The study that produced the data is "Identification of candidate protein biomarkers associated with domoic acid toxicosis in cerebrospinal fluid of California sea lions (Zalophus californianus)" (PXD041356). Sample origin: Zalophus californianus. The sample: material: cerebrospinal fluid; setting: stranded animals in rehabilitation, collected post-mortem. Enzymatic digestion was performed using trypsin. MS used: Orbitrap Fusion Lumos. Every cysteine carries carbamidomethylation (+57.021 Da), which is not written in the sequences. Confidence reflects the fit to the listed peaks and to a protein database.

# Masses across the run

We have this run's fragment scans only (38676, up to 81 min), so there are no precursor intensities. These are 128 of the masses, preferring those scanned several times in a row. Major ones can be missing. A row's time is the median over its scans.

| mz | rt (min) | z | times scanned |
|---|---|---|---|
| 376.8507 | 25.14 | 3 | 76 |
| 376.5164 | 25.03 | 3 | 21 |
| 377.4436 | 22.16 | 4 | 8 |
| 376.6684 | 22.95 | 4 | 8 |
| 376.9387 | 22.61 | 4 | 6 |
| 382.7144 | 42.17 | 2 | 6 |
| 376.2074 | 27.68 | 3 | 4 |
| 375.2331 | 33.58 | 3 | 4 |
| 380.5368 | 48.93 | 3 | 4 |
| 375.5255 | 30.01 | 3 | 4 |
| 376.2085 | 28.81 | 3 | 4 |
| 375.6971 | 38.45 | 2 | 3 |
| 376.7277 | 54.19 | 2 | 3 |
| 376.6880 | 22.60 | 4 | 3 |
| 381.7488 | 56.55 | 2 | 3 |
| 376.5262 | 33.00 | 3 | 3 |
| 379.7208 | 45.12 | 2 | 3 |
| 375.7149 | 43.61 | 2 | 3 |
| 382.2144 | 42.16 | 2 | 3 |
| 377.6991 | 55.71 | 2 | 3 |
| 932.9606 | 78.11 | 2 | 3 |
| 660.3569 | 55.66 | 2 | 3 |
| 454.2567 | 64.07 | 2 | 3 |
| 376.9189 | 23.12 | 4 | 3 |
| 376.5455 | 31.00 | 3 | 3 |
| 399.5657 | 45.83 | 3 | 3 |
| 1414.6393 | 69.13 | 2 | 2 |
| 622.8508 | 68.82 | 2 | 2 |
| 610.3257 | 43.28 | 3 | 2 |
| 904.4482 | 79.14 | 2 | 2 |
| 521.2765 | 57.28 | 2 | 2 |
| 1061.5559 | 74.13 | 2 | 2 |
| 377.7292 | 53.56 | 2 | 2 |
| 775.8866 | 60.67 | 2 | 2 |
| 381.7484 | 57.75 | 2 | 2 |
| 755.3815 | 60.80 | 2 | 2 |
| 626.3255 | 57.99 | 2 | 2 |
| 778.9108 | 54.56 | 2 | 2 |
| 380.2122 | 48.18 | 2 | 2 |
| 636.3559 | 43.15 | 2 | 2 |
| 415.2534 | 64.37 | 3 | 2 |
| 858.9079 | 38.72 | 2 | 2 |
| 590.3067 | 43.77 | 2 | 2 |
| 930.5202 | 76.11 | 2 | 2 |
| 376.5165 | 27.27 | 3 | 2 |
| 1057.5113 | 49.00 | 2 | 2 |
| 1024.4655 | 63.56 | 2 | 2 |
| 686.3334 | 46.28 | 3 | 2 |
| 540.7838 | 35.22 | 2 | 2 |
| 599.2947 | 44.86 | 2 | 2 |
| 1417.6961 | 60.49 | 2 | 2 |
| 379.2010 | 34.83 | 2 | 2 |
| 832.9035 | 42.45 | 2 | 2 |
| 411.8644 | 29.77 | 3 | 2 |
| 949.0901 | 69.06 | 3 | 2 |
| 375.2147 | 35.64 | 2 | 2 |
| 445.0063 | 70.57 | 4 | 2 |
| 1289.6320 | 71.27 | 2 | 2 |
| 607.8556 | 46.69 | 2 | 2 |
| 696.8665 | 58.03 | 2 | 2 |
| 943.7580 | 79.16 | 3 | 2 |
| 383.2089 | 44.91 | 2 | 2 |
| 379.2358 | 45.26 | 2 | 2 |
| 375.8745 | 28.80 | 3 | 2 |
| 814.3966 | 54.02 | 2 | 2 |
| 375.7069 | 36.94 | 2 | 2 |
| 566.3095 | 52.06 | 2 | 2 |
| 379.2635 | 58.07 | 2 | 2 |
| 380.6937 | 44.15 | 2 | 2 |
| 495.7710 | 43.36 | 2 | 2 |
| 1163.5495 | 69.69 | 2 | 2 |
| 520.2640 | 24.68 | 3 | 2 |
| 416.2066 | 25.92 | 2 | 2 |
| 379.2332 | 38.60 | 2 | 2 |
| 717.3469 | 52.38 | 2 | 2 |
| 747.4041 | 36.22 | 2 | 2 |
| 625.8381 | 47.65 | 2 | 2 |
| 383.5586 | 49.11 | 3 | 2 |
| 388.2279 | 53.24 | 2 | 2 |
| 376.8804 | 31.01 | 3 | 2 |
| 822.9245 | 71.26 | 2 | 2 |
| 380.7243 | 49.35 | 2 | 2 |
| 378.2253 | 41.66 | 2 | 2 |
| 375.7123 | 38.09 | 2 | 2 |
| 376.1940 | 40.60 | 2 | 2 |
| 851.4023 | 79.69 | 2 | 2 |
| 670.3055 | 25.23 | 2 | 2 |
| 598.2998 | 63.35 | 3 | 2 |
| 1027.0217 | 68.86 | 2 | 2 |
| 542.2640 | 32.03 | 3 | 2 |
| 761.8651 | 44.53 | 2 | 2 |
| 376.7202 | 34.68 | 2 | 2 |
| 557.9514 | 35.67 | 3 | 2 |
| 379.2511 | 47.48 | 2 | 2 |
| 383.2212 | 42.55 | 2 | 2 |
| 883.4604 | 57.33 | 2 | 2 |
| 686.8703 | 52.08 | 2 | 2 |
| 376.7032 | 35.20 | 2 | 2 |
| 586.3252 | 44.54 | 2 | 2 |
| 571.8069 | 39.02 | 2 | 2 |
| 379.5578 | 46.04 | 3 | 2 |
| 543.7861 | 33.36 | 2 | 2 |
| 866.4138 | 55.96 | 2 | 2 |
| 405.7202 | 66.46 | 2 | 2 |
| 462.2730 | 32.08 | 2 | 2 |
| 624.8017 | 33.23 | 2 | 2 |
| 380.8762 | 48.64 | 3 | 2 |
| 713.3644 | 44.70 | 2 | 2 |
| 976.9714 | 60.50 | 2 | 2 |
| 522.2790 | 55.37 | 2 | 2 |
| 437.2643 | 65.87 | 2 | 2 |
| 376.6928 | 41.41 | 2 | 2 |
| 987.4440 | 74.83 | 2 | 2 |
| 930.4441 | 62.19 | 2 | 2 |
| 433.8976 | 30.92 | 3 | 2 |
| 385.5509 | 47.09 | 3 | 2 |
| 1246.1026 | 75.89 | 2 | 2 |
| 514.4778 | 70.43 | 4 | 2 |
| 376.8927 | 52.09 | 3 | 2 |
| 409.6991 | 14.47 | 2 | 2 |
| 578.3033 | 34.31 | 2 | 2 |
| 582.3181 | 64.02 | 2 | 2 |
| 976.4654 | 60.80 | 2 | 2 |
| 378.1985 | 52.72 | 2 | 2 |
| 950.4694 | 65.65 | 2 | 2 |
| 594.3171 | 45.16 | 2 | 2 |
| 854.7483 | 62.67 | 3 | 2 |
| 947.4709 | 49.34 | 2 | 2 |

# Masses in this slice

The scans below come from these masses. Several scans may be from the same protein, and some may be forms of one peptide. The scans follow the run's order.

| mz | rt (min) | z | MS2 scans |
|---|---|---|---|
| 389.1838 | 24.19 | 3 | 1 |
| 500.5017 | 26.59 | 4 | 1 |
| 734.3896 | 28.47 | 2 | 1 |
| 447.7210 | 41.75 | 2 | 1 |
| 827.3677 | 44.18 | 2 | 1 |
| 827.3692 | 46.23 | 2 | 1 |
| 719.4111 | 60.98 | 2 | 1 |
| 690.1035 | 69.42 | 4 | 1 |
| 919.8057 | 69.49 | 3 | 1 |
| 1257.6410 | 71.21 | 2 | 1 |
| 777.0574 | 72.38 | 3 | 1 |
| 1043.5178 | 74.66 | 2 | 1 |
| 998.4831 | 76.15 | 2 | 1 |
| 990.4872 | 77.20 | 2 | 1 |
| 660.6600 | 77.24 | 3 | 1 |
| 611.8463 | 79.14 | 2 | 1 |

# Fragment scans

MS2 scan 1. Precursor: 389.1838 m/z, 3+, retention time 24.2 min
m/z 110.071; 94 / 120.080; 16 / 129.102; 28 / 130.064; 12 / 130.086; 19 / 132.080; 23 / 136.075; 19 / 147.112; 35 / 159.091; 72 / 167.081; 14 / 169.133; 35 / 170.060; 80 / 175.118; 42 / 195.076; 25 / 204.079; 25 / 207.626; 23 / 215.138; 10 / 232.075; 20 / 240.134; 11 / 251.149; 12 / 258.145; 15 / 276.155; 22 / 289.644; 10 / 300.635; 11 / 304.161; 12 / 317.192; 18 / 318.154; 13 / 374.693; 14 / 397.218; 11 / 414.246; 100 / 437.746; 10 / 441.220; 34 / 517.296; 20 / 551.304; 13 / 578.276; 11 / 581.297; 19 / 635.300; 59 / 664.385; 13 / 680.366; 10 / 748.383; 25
Marked peaks: 175.118 (y1 +R); 304.161 (y2 +E); 441.220 (y3 +H); 578.276 (y4 +H); 289.644 (y4^2); 635.300 (y5 +G); 318.154 (y5^2); 748.383 (y6 +I); 374.693 (y6^2); 110.071 (imm(H)); 159.091 (imm(W))
Leading candidate: WCAIGHHER - confident
Source protein: Serotransferrin (LOC113916747, A0A6J2CBT6)

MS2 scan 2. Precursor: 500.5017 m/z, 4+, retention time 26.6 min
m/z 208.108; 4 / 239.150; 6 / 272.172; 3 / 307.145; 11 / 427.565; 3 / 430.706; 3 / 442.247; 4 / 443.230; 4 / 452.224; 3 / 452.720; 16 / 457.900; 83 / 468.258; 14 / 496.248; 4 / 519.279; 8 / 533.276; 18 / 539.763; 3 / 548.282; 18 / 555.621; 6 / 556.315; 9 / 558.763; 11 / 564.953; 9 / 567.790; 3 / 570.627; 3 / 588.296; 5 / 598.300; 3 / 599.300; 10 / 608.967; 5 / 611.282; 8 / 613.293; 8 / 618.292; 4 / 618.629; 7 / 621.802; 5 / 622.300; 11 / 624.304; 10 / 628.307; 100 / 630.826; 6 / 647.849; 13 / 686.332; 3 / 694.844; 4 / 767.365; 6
Marked peaks: 307.145 (y2 +CK); 452.720 (y7^2); 558.763 (y9^2 +PD); 457.900 (y11^3 +VR); 496.248 (y12^3 +D); 628.307 (b5); 442.247 (b7^2 +VR); 548.282 (b9^2 +PD); 564.953 (b14^3); 618.292 (b15^3 +C); 611.282 (b5-NH3); 539.763 (b9-NH3^2); 468.258 (int DVRP); 618.629 (b15^3 M+1)
Leading candidate: NLREDVRPDTPRNECK - probable
Source protein: Serotransferrin (LOC113916747, A0A6J2CBT6)

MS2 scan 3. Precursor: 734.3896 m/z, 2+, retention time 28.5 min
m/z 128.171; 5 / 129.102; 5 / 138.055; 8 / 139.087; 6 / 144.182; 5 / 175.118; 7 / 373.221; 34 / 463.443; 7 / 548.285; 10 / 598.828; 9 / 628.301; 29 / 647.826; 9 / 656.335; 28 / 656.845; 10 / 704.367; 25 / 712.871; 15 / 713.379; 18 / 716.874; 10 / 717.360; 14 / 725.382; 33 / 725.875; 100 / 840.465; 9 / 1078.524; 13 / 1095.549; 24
Marked peaks: 175.118 (y1 +R); 373.221 (y3 +TP); 840.465 (y7); 628.301 (b5); 1095.549 (b9); 1078.524 (b9-NH3); 725.382 (precursor-H2O^2); 725.875 (precursor-NH3^2)
Leading candidate: NLREDVRPDTPR - probable
Source protein: Serotransferrin (LOC113916747, A0A6J2CBT6)

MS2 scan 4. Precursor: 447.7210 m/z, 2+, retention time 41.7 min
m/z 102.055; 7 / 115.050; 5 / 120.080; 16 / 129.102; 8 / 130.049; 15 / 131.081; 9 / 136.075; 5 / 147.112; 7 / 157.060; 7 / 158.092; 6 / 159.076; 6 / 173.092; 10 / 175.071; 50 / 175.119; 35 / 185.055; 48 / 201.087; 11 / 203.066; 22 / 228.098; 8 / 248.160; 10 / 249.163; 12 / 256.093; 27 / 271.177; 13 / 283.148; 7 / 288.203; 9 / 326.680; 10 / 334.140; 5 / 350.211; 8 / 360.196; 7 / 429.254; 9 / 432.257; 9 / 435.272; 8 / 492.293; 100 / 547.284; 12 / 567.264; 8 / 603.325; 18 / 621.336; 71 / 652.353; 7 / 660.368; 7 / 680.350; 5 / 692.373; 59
Marked peaks: 175.119 (y1 +R); 288.203 (y2 +L); 435.272 (y3 +F); 492.293 (y4 +G); 621.336 (y5 +E); 692.373 (y6 +A); 203.066 (b2 +DS); 158.092 (y1-NH3); 271.177 (y2-NH3); 603.325 (y5-H2O); 185.055 (b2-H2O); 256.093 (b3-H2O); 175.071 (a2); 131.081 (int SA-CO); 159.076 (int SA); 173.092 (int AE-CO); 201.087 (int AE); 334.140 (int EGF); 102.055 (imm(E)); 120.080 (imm(F))
Leading candidate: DSAEGFLR - confident
Source protein: Serotransferrin (LOC113916747, A0A6J2CBT6)

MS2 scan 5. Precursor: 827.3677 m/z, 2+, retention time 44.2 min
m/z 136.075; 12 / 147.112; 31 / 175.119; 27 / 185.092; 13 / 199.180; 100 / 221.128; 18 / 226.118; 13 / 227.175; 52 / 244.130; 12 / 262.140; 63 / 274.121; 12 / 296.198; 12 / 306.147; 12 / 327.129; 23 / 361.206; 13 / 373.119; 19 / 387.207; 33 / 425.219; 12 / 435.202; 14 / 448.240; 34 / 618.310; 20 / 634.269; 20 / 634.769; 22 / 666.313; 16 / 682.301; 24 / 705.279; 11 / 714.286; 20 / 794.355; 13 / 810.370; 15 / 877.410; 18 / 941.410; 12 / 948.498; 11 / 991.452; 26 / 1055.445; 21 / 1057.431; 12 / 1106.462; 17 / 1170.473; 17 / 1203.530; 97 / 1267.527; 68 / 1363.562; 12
Marked peaks: 147.112 (y1 +K); 262.140 (y2 +D); 361.206 (y3 +V); 448.240 (y4 +S); 682.301 (y6 +SM(ox)); 810.370 (y7 +Q); 941.410 (y8 +M); 1055.445 (y9 +N); 1170.473 (y10 +D); 1267.527 (y11 +P); 634.269 (y11^2); 714.286 (y12^2 +C); 227.175 (b2 +LL); 387.207 (b3 +C); 244.130 (y2-H2O); 618.310 (y6-CH4SO); 877.410 (y8-CH4SO); 991.452 (y9-CH4SO); 1203.530 (y11-CH4SO); 1363.562 (y12-CH4SO); 705.279 (y12-H2O^2); 199.180 (a2); 274.121 (int LC); 327.129 (int PDN); 373.119 (int CPD); 634.769 (y11^2 M+1)
Leading candidate: LLCPDNMQSM(ox)SVDK - likely; or LLCPDNM(ox)QSMSVDK - unlikely
Too few site-determining ions to place the modification firmly.
Source protein: Serotransferrin (LOC113916747, A0A6J2CBT6)

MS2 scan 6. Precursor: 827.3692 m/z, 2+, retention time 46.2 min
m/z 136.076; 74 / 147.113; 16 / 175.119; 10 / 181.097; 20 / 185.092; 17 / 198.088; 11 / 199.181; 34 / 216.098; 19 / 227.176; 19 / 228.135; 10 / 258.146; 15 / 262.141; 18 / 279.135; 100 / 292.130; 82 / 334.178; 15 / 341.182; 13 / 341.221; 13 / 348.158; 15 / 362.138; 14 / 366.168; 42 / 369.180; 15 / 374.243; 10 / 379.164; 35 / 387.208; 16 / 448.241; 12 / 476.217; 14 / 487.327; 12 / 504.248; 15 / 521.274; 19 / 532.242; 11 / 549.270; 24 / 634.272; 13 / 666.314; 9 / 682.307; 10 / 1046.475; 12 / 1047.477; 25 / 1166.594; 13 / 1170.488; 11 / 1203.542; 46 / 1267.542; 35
Marked peaks: 147.113 (y1 +K); 262.141 (y2 +D); 448.241 (y4 +SV); 666.314 (y6 +SM); 1170.488 (y10); 1267.542 (y11 +P); 634.272 (y11^2); 227.176 (b2 +LL); 387.208 (b3 +C); 1203.542 (y11-CH4SO); 199.181 (a2)
Leading candidate: LLCPDNM(ox)QSMSVDK - likely; or LLCPDNMQSM(ox)SVDK - unlikely
Too few site-determining ions to place the modification firmly.
Source protein: Serotransferrin (LOC113916747, A0A6J2CBT6)

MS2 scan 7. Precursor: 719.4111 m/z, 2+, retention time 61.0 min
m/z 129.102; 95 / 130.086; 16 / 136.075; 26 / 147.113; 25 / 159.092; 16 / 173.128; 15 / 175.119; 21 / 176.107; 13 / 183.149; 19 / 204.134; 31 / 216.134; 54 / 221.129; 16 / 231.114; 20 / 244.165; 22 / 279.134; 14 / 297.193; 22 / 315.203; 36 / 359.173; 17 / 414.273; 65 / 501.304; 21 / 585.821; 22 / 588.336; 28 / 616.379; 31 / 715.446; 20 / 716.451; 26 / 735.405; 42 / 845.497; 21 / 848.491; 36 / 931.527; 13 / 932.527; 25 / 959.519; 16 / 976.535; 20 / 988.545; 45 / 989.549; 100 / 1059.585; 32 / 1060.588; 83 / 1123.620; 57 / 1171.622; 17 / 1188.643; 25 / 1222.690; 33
Marked peaks: 147.113 (y1 +K); 204.134 (y2 +G); 414.273 (y4 +PL); 501.304 (y5 +S); 588.336 (y6 +S); 735.405 (y7 +F); 848.491 (y8 +L); 1123.620 (y10 +FQ); 1222.690 (y11 +V); 216.134 (b2 +SK); 315.203 (b3 +V); 129.102 (y1-H2O); 130.086 (y1-NH3); 959.519 (y9-NH3); 297.193 (b3-H2O)
Leading candidate: SKVFQLFSSPLGK - confident
Source protein: Serotransferrin (LOC113916747, A0A6J2CBT6)

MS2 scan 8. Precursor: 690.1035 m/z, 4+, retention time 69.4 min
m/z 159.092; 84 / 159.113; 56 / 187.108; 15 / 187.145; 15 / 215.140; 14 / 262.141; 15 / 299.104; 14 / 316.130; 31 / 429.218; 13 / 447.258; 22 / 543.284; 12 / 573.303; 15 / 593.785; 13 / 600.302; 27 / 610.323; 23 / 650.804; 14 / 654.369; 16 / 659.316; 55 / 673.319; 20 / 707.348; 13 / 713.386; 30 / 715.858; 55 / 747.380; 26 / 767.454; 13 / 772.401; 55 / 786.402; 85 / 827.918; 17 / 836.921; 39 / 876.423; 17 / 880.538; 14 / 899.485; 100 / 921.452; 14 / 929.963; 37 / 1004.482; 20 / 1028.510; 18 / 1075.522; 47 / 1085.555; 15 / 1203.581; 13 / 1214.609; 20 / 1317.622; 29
Marked peaks: 262.141 (y2 +DK); 447.258 (y4 +GK); 610.323 (y5 +Y); 747.380 (y6 +H); 876.423 (y7 +E); 1004.482 (y8 +Q); 1075.522 (y9 +A); 1203.581 (y10 +Q); 1317.622 (y11 +N); 659.316 (y11^2); 715.858 (y12^2 +L); 772.401 (y13^2 +L); 836.921 (y14^2 +E); 929.963 (y15^2 +W); 187.108 (b2 +SV); 673.319 (b7); 786.402 (b8 +L); 899.485 (b9 +I); 543.284 (b10^2 +W); 1214.609 (b11 +E); 593.785 (y10-NH3^2); 650.804 (y11-NH3^2); 707.348 (y12-NH3^2); 827.918 (y14-H2O^2); 921.452 (y15-NH3^2); 159.113 (a2); 316.130 (int WE); 429.218 (int IWE); 159.092 (imm(W))
Leading candidate: SVGGKEDLIWELLNQAQEHYGKDK - confident
Source protein: Serotransferrin (LOC113916747, A0A6J2CBT6)

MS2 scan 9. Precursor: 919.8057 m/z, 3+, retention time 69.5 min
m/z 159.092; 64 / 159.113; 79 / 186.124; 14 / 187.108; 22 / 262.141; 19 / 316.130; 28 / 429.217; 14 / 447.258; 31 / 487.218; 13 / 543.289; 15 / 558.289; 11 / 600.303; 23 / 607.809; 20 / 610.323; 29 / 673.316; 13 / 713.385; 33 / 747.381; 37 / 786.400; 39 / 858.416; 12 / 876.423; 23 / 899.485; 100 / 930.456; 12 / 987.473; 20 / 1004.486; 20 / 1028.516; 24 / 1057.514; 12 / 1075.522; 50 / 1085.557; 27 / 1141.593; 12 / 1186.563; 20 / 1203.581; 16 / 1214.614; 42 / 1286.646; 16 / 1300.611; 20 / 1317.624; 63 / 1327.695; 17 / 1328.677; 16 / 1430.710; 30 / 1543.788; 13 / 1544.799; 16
The same neutral mass as scan 8, in a different charge state and at about the same time. The peaks in common include that scan's y4, y5, y6, y7, y8, y9, y10 and y11.
Marked peaks: 262.141 (y2 +DK); 447.258 (y4 +GK); 610.323 (y5 +Y); 747.381 (y6 +H); 876.423 (y7 +E); 1004.486 (y8 +Q); 1075.522 (y9 +A); 1203.581 (y10 +Q); 1317.624 (y11 +N); 1430.710 (y12 +L); 1543.788 (y13 +L); 187.108 (b2 +SV); 558.289 (b6); 673.316 (b7 +D); 786.400 (b8 +L); 899.485 (b9 +I); 1085.557 (b10 +W); 543.289 (b10^2); 1214.614 (b11 +E); 607.809 (b11^2); 1327.695 (b12 +L); 858.416 (y7-H2O); 1057.514 (y9-H2O); 1186.563 (y10-NH3); 1300.611 (y11-NH3); 159.113 (a2); 186.124 (int GK); 316.130 (int WE); 429.217 (int IWE); 159.092 (imm(W)); 1544.799 (y13 M+1)
Leading candidate: SVGGKEDLIWELLNQAQEHYGKDK - confident
Source protein: Serotransferrin (LOC113916747, A0A6J2CBT6)

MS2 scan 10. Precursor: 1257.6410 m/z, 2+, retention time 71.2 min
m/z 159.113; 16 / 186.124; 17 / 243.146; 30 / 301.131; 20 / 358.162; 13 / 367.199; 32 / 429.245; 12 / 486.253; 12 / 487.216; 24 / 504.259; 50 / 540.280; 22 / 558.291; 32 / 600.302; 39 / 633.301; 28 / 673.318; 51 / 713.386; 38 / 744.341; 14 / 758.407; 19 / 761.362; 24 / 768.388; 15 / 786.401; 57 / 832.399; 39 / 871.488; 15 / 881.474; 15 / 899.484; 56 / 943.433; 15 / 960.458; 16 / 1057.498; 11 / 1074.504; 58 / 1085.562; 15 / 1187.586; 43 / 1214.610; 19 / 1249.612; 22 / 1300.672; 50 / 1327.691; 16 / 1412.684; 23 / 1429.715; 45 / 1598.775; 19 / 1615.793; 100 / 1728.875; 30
Against scan 8, the neutral mass is about 243.12 Da lighter. Recurring here: scan 8's b7, b8, b9 and b11. Shifted by that mass: scan 8's y5 to 367.199 (y3 here), y6 to 504.259 (y4 here), y7 to 633.301 (y5 here), y8 to 761.362 (y6 here), y9 to 832.399 (y7 here).
Marked peaks: 367.199 (y3 +YGK); 504.259 (y4 +H); 633.301 (y5 +E); 761.362 (y6 +Q); 832.399 (y7 +A); 960.458 (y8 +Q); 1074.504 (y9 +N); 1187.586 (y10 +L); 1300.672 (y11 +L); 1429.715 (y12 +E); 1615.793 (y13 +W); 1728.875 (y14 +I); 429.245 (b5); 558.291 (b6 +E); 673.318 (b7 +D); 786.401 (b8 +L); 899.484 (b9 +I); 1085.562 (b10 +W); 1214.610 (b11 +E); 1327.691 (b12 +L); 186.124 (y2-H2O); 744.341 (y6-NH3); 943.433 (y8-NH3); 1412.684 (y12-NH3); 1598.775 (y13-NH3); 540.280 (b6-H2O); 768.388 (b8-H2O); 881.474 (b9-H2O); 159.113 (a2); 758.407 (a8); 871.488 (a9); 243.146 (int GGK); 301.131 (int HY); 358.162 (int EDL)
Leading candidate: SVGGKEDLIWELLNQAQEHYGK - confident
Source protein: Serotransferrin (LOC113916747, A0A6J2CBT6)

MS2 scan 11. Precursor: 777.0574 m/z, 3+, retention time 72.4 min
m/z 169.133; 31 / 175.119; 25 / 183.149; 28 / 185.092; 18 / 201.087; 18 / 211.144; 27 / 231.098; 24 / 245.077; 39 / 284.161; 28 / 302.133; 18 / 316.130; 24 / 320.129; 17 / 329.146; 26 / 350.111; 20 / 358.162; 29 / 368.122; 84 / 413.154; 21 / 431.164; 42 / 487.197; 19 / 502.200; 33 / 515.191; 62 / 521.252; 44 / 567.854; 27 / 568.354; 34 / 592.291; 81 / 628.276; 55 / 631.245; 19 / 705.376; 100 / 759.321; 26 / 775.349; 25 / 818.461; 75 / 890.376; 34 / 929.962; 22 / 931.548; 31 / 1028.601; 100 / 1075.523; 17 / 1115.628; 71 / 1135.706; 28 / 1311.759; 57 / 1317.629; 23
Relative to scan 8, the neutral mass is about 428.23 Da lighter. Recurring here: scan 8's y9, y11 and y15^2. Moved by the same mass: scan 8's b7 to 245.077 (b2 here), b8 to 358.162 (b3 here).
Marked peaks: 1075.523 (y9); 1317.629 (y11 +NQ); 929.962 (y15^2); 245.077 (b2 +ED); 358.162 (b3 +L)
Leading candidate: EDLIWELLNQAQEHYGKDK - probable
Source protein: Serotransferrin (LOC113916747, A0A6J2CBT6)

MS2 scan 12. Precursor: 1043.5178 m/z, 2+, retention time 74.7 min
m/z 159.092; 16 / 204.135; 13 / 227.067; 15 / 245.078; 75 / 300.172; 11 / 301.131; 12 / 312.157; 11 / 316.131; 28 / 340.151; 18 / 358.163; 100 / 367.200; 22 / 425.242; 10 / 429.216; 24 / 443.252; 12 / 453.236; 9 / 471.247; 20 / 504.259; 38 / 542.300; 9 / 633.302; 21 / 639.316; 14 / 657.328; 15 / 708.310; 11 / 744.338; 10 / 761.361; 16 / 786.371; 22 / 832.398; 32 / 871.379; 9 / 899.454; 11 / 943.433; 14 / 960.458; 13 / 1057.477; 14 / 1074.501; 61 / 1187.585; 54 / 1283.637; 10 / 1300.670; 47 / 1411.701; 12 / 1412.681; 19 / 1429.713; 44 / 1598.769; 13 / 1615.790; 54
Against scan 11, the neutral mass is about 243.13 Da lighter. The peaks in common include that scan's b2 and b3. Shifted by that mass: scan 11's y9 to 832.398 (y7 here), y11 to 1074.501 (y9 here).
Marked peaks: 204.135 (y2 +GK); 367.200 (y3 +Y); 504.259 (y4 +H); 633.302 (y5 +E); 761.361 (y6 +Q); 832.398 (y7 +A); 960.458 (y8 +Q); 1074.501 (y9 +N); 1187.585 (y10 +L); 1300.670 (y11 +L); 1429.713 (y12 +E); 1615.790 (y13 +W); 245.078 (b2 +ED); 358.163 (b3 +L); 471.247 (b4 +I); 657.328 (b5 +W); 786.371 (b6 +E); 899.454 (b7 +L); 744.338 (y6-NH3); 943.433 (y8-NH3); 1057.477 (y9-NH3); 1283.637 (y11-NH3); 1411.701 (y12-H2O); 1412.681 (y12-NH3); 1598.769 (y13-NH3); 227.067 (b2-H2O); 340.151 (b3-H2O); 453.236 (b4-H2O); 639.316 (b5-H2O); 443.252 (a4); 300.172 (int IW); 301.131 (int HY); 316.131 (int WE); 429.216 (int IWE); 542.300 (int LIWE); 159.092 (imm(W))
Leading candidate: EDLIWELLNQAQEHYGK - confident
Source protein: Serotransferrin (LOC113916747, A0A6J2CBT6)

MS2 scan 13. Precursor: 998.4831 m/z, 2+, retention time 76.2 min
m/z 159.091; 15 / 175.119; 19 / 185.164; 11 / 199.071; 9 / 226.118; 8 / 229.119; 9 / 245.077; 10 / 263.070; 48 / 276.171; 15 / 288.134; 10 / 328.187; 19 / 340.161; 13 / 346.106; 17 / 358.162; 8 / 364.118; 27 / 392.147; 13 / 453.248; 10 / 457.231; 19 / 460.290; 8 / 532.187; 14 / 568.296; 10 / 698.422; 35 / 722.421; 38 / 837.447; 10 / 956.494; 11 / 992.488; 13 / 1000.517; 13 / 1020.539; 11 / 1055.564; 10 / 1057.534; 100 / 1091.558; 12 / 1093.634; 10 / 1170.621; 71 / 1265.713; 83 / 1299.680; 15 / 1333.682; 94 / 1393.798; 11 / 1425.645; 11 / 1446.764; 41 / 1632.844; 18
Marked peaks: 175.119 (y1 +R); 460.290 (y4 +TAL); 722.421 (y6 +YV); 837.447 (y7 +D); 1000.517 (y8 +Y); 1057.534 (y9 +G); 1170.621 (y10 +L); 1333.682 (y11 +Y); 1446.764 (y12 +L); 1632.844 (y13 +W); 263.070 (b2 +M(ox)D); 364.118 (b3 +T); 199.071 (b2-CH4SO); 346.106 (b3-H2O); 532.187 (b4-H2O); 288.134 (int TW); 159.091 (imm(W))
Leading candidate: M(ox)DTWLYLGYDYVTALR - confident
Source protein: Serotransferrin (LOC113916747, A0A6J2CBT6)
Probable co-eluting peptide: VLDEFKPLVEEPQNLVK/2 at m/z 999.05, with 328.187 (b3); 457.231 (b4); 698.422 (y6); 1265.713 (y11); 1299.680 (b11); 1393.798 (y12)

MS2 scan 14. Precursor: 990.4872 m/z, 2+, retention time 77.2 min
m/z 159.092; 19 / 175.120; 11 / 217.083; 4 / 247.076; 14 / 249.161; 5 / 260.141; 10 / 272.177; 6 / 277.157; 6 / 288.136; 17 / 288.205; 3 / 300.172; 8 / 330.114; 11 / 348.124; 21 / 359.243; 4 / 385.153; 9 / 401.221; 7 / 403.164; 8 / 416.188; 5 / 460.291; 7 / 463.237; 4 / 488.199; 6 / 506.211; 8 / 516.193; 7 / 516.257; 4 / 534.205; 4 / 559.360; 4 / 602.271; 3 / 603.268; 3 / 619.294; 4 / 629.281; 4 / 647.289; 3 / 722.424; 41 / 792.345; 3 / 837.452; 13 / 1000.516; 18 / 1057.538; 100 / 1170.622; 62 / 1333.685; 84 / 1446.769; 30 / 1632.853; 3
Relative to scan 13, the neutral mass is about 15.99 Da lighter. Shared peaks include that scan's y6, y7, y8, y9, y10, y11, y12 and y13. Shifted by that mass: that scan's b2 to 247.076, b3 to 348.124.
Marked peaks: 175.120 (y1 +R); 288.205 (y2 +L); 359.243 (y3 +A); 460.291 (y4 +T); 559.360 (y5 +V); 722.424 (y6 +Y); 837.452 (y7 +D); 1000.516 (y8 +Y); 1057.538 (y9 +G); 1170.622 (y10 +L); 1333.685 (y11 +Y); 1446.769 (y12 +L); 1632.853 (y13 +W); 247.076 (b2 +MD); 348.124 (b3 +T); 534.205 (b4 +W); 647.289 (b5 +L); 330.114 (b3-H2O); 516.193 (b4-H2O); 629.281 (b5-H2O); 792.345 (b6-H2O); 506.211 (a4); 619.294 (a5); 217.083 (int DT); 249.161 (int LY-CO); 260.141 (int TW-CO); 272.177 (int WL-CO); 277.157 (int LY); 288.136 (int TW); 300.172 (int WL); 385.153 (int DTW-H2O); 401.221 (int TWL); 403.164 (int DTW); 463.237 (int WLY); 159.092 (imm(W))
Leading candidate: MDTWLYLGYDYVTALR - confident
Source protein: Serotransferrin (LOC113916747, A0A6J2CBT6)

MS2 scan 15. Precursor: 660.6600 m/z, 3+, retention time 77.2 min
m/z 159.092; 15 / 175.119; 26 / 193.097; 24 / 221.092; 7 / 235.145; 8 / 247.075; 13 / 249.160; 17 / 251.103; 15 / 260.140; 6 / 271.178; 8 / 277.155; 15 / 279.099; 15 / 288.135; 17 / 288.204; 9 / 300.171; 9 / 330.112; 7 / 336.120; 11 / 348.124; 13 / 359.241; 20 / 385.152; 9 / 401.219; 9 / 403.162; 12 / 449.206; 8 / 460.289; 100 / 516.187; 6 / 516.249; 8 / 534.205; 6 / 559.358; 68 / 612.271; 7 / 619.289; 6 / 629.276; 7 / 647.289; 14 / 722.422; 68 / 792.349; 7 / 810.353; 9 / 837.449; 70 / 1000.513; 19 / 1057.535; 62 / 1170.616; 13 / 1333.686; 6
Same neutral mass as scan 14, at another charge and at about the same time. Recurring here: scan 14's y4, y5, y6, y7, y8, y9, y10 and y11.
Marked peaks: 175.119 (y1 +R); 288.204 (y2 +L); 359.241 (y3 +A); 460.289 (y4 +T); 559.358 (y5 +V); 722.422 (y6 +Y); 837.449 (y7 +D); 1000.513 (y8 +Y); 1057.535 (y9 +G); 1170.616 (y10 +L); 1333.686 (y11 +Y); 247.075 (b2 +MD); 348.124 (b3 +T); 534.205 (b4 +W); 647.289 (b5 +L); 810.353 (b6 +Y); 271.178 (y2-NH3); 330.112 (b3-H2O); 629.276 (b5-H2O); 619.289 (a5); 193.097 (int GY-CO); 221.092 (int GY); 249.160 (int LY-CO); 251.103 (int YD-CO); 260.140 (int TW-CO); 277.155 (int LY); 279.099 (int YD); 288.135 (int TW); 300.171 (int WL); 336.120 (int GYD); 385.152 (int DTW-H2O); 401.219 (int TWL); 403.162 (int DTW); 449.206 (int LGYD); 516.249 (int DTWL); 159.092 (imm(W))
Leading candidate: MDTWLYLGYDYVTALR - confident
Source protein: Serotransferrin (LOC113916747, A0A6J2CBT6)

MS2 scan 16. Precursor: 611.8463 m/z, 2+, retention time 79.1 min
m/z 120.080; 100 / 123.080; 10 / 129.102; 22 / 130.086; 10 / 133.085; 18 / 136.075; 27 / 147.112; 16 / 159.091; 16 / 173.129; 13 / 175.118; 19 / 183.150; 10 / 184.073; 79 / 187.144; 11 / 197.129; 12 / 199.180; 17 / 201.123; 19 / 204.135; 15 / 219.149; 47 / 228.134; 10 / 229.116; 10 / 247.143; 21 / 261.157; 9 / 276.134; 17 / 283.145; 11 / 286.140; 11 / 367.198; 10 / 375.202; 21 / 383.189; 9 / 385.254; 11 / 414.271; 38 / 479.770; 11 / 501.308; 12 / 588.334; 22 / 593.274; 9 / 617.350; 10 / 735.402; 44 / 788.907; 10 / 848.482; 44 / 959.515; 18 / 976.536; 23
Against scan 7, this peptide measures about 215.13 Da lighter. Recurring here: scan 7's y1, y2, y4, y5, y6, y7 and y8.
Marked peaks: 147.112 (y1 +K); 204.135 (y2 +G); 414.271 (y4 +PL); 501.308 (y5 +S); 588.334 (y6 +S); 735.402 (y7 +F); 848.482 (y8 +L); 976.536 (y9 +Q); 247.143 (b2 +VF); 375.202 (b3 +Q); 129.102 (y1-H2O); 130.086 (y1-NH3); 959.515 (y9-NH3); 479.770 (y9-H2O^2); 617.350 (b5-H2O); 219.149 (a2); 261.157 (int LF); 276.134 (int FQ); 120.080 (imm(F))
Leading candidate: VFQLFSSPLGK - confident
Source protein: Serotransferrin (LOC113916747, A0A6J2CBT6)

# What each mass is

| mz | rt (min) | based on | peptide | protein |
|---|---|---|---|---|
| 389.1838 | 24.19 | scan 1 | WCAIGHHER | Serotransferrin (A0A6J2CBT6) |
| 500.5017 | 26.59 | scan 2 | NLREDVRPDTPRNECK | Serotransferrin (A0A6J2CBT6) |
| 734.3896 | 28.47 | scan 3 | NLREDVRPDTPR | Serotransferrin (A0A6J2CBT6) |
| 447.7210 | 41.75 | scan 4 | DSAEGFLR | Serotransferrin (A0A6J2CBT6) |
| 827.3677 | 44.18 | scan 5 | LLCPDNMQSM(ox)SVDK (site uncertain) | Serotransferrin (A0A6J2CBT6) |
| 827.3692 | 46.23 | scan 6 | LLCPDNM(ox)QSMSVDK (site uncertain) | Serotransferrin (A0A6J2CBT6) |
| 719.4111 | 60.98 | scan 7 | SKVFQLFSSPLGK | Serotransferrin (A0A6J2CBT6) |
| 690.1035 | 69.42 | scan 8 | SVGGKEDLIWELLNQAQEHYGKDK | Serotransferrin (A0A6J2CBT6) |
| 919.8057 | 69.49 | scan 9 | SVGGKEDLIWELLNQAQEHYGKDK | Serotransferrin (A0A6J2CBT6) |
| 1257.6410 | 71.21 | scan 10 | SVGGKEDLIWELLNQAQEHYGK | Serotransferrin (A0A6J2CBT6) |
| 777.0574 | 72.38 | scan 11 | EDLIWELLNQAQEHYGKDK | Serotransferrin (A0A6J2CBT6) |
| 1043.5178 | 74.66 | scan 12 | EDLIWELLNQAQEHYGK | Serotransferrin (A0A6J2CBT6) |
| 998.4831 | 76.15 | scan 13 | M(ox)DTWLYLGYDYVTALR | Serotransferrin (A0A6J2CBT6) |
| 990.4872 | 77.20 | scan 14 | MDTWLYLGYDYVTALR | Serotransferrin (A0A6J2CBT6) |
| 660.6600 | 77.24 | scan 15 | MDTWLYLGYDYVTALR | Serotransferrin (A0A6J2CBT6) |
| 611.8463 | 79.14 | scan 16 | VFQLFSSPLGK | Serotransferrin (A0A6J2CBT6) |

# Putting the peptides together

- Scans 1, 2, 3, 4, 5, 6, 7, 8, 9, 10, 11, 12, 13, 14, 15 and 16: 12 peptides of Serotransferrin (LOC113916747, A0A6J2CBT6). These scans cover residues 249-262, 280-316, 322-329, 334-365 and 369-377 of its 1006 residues.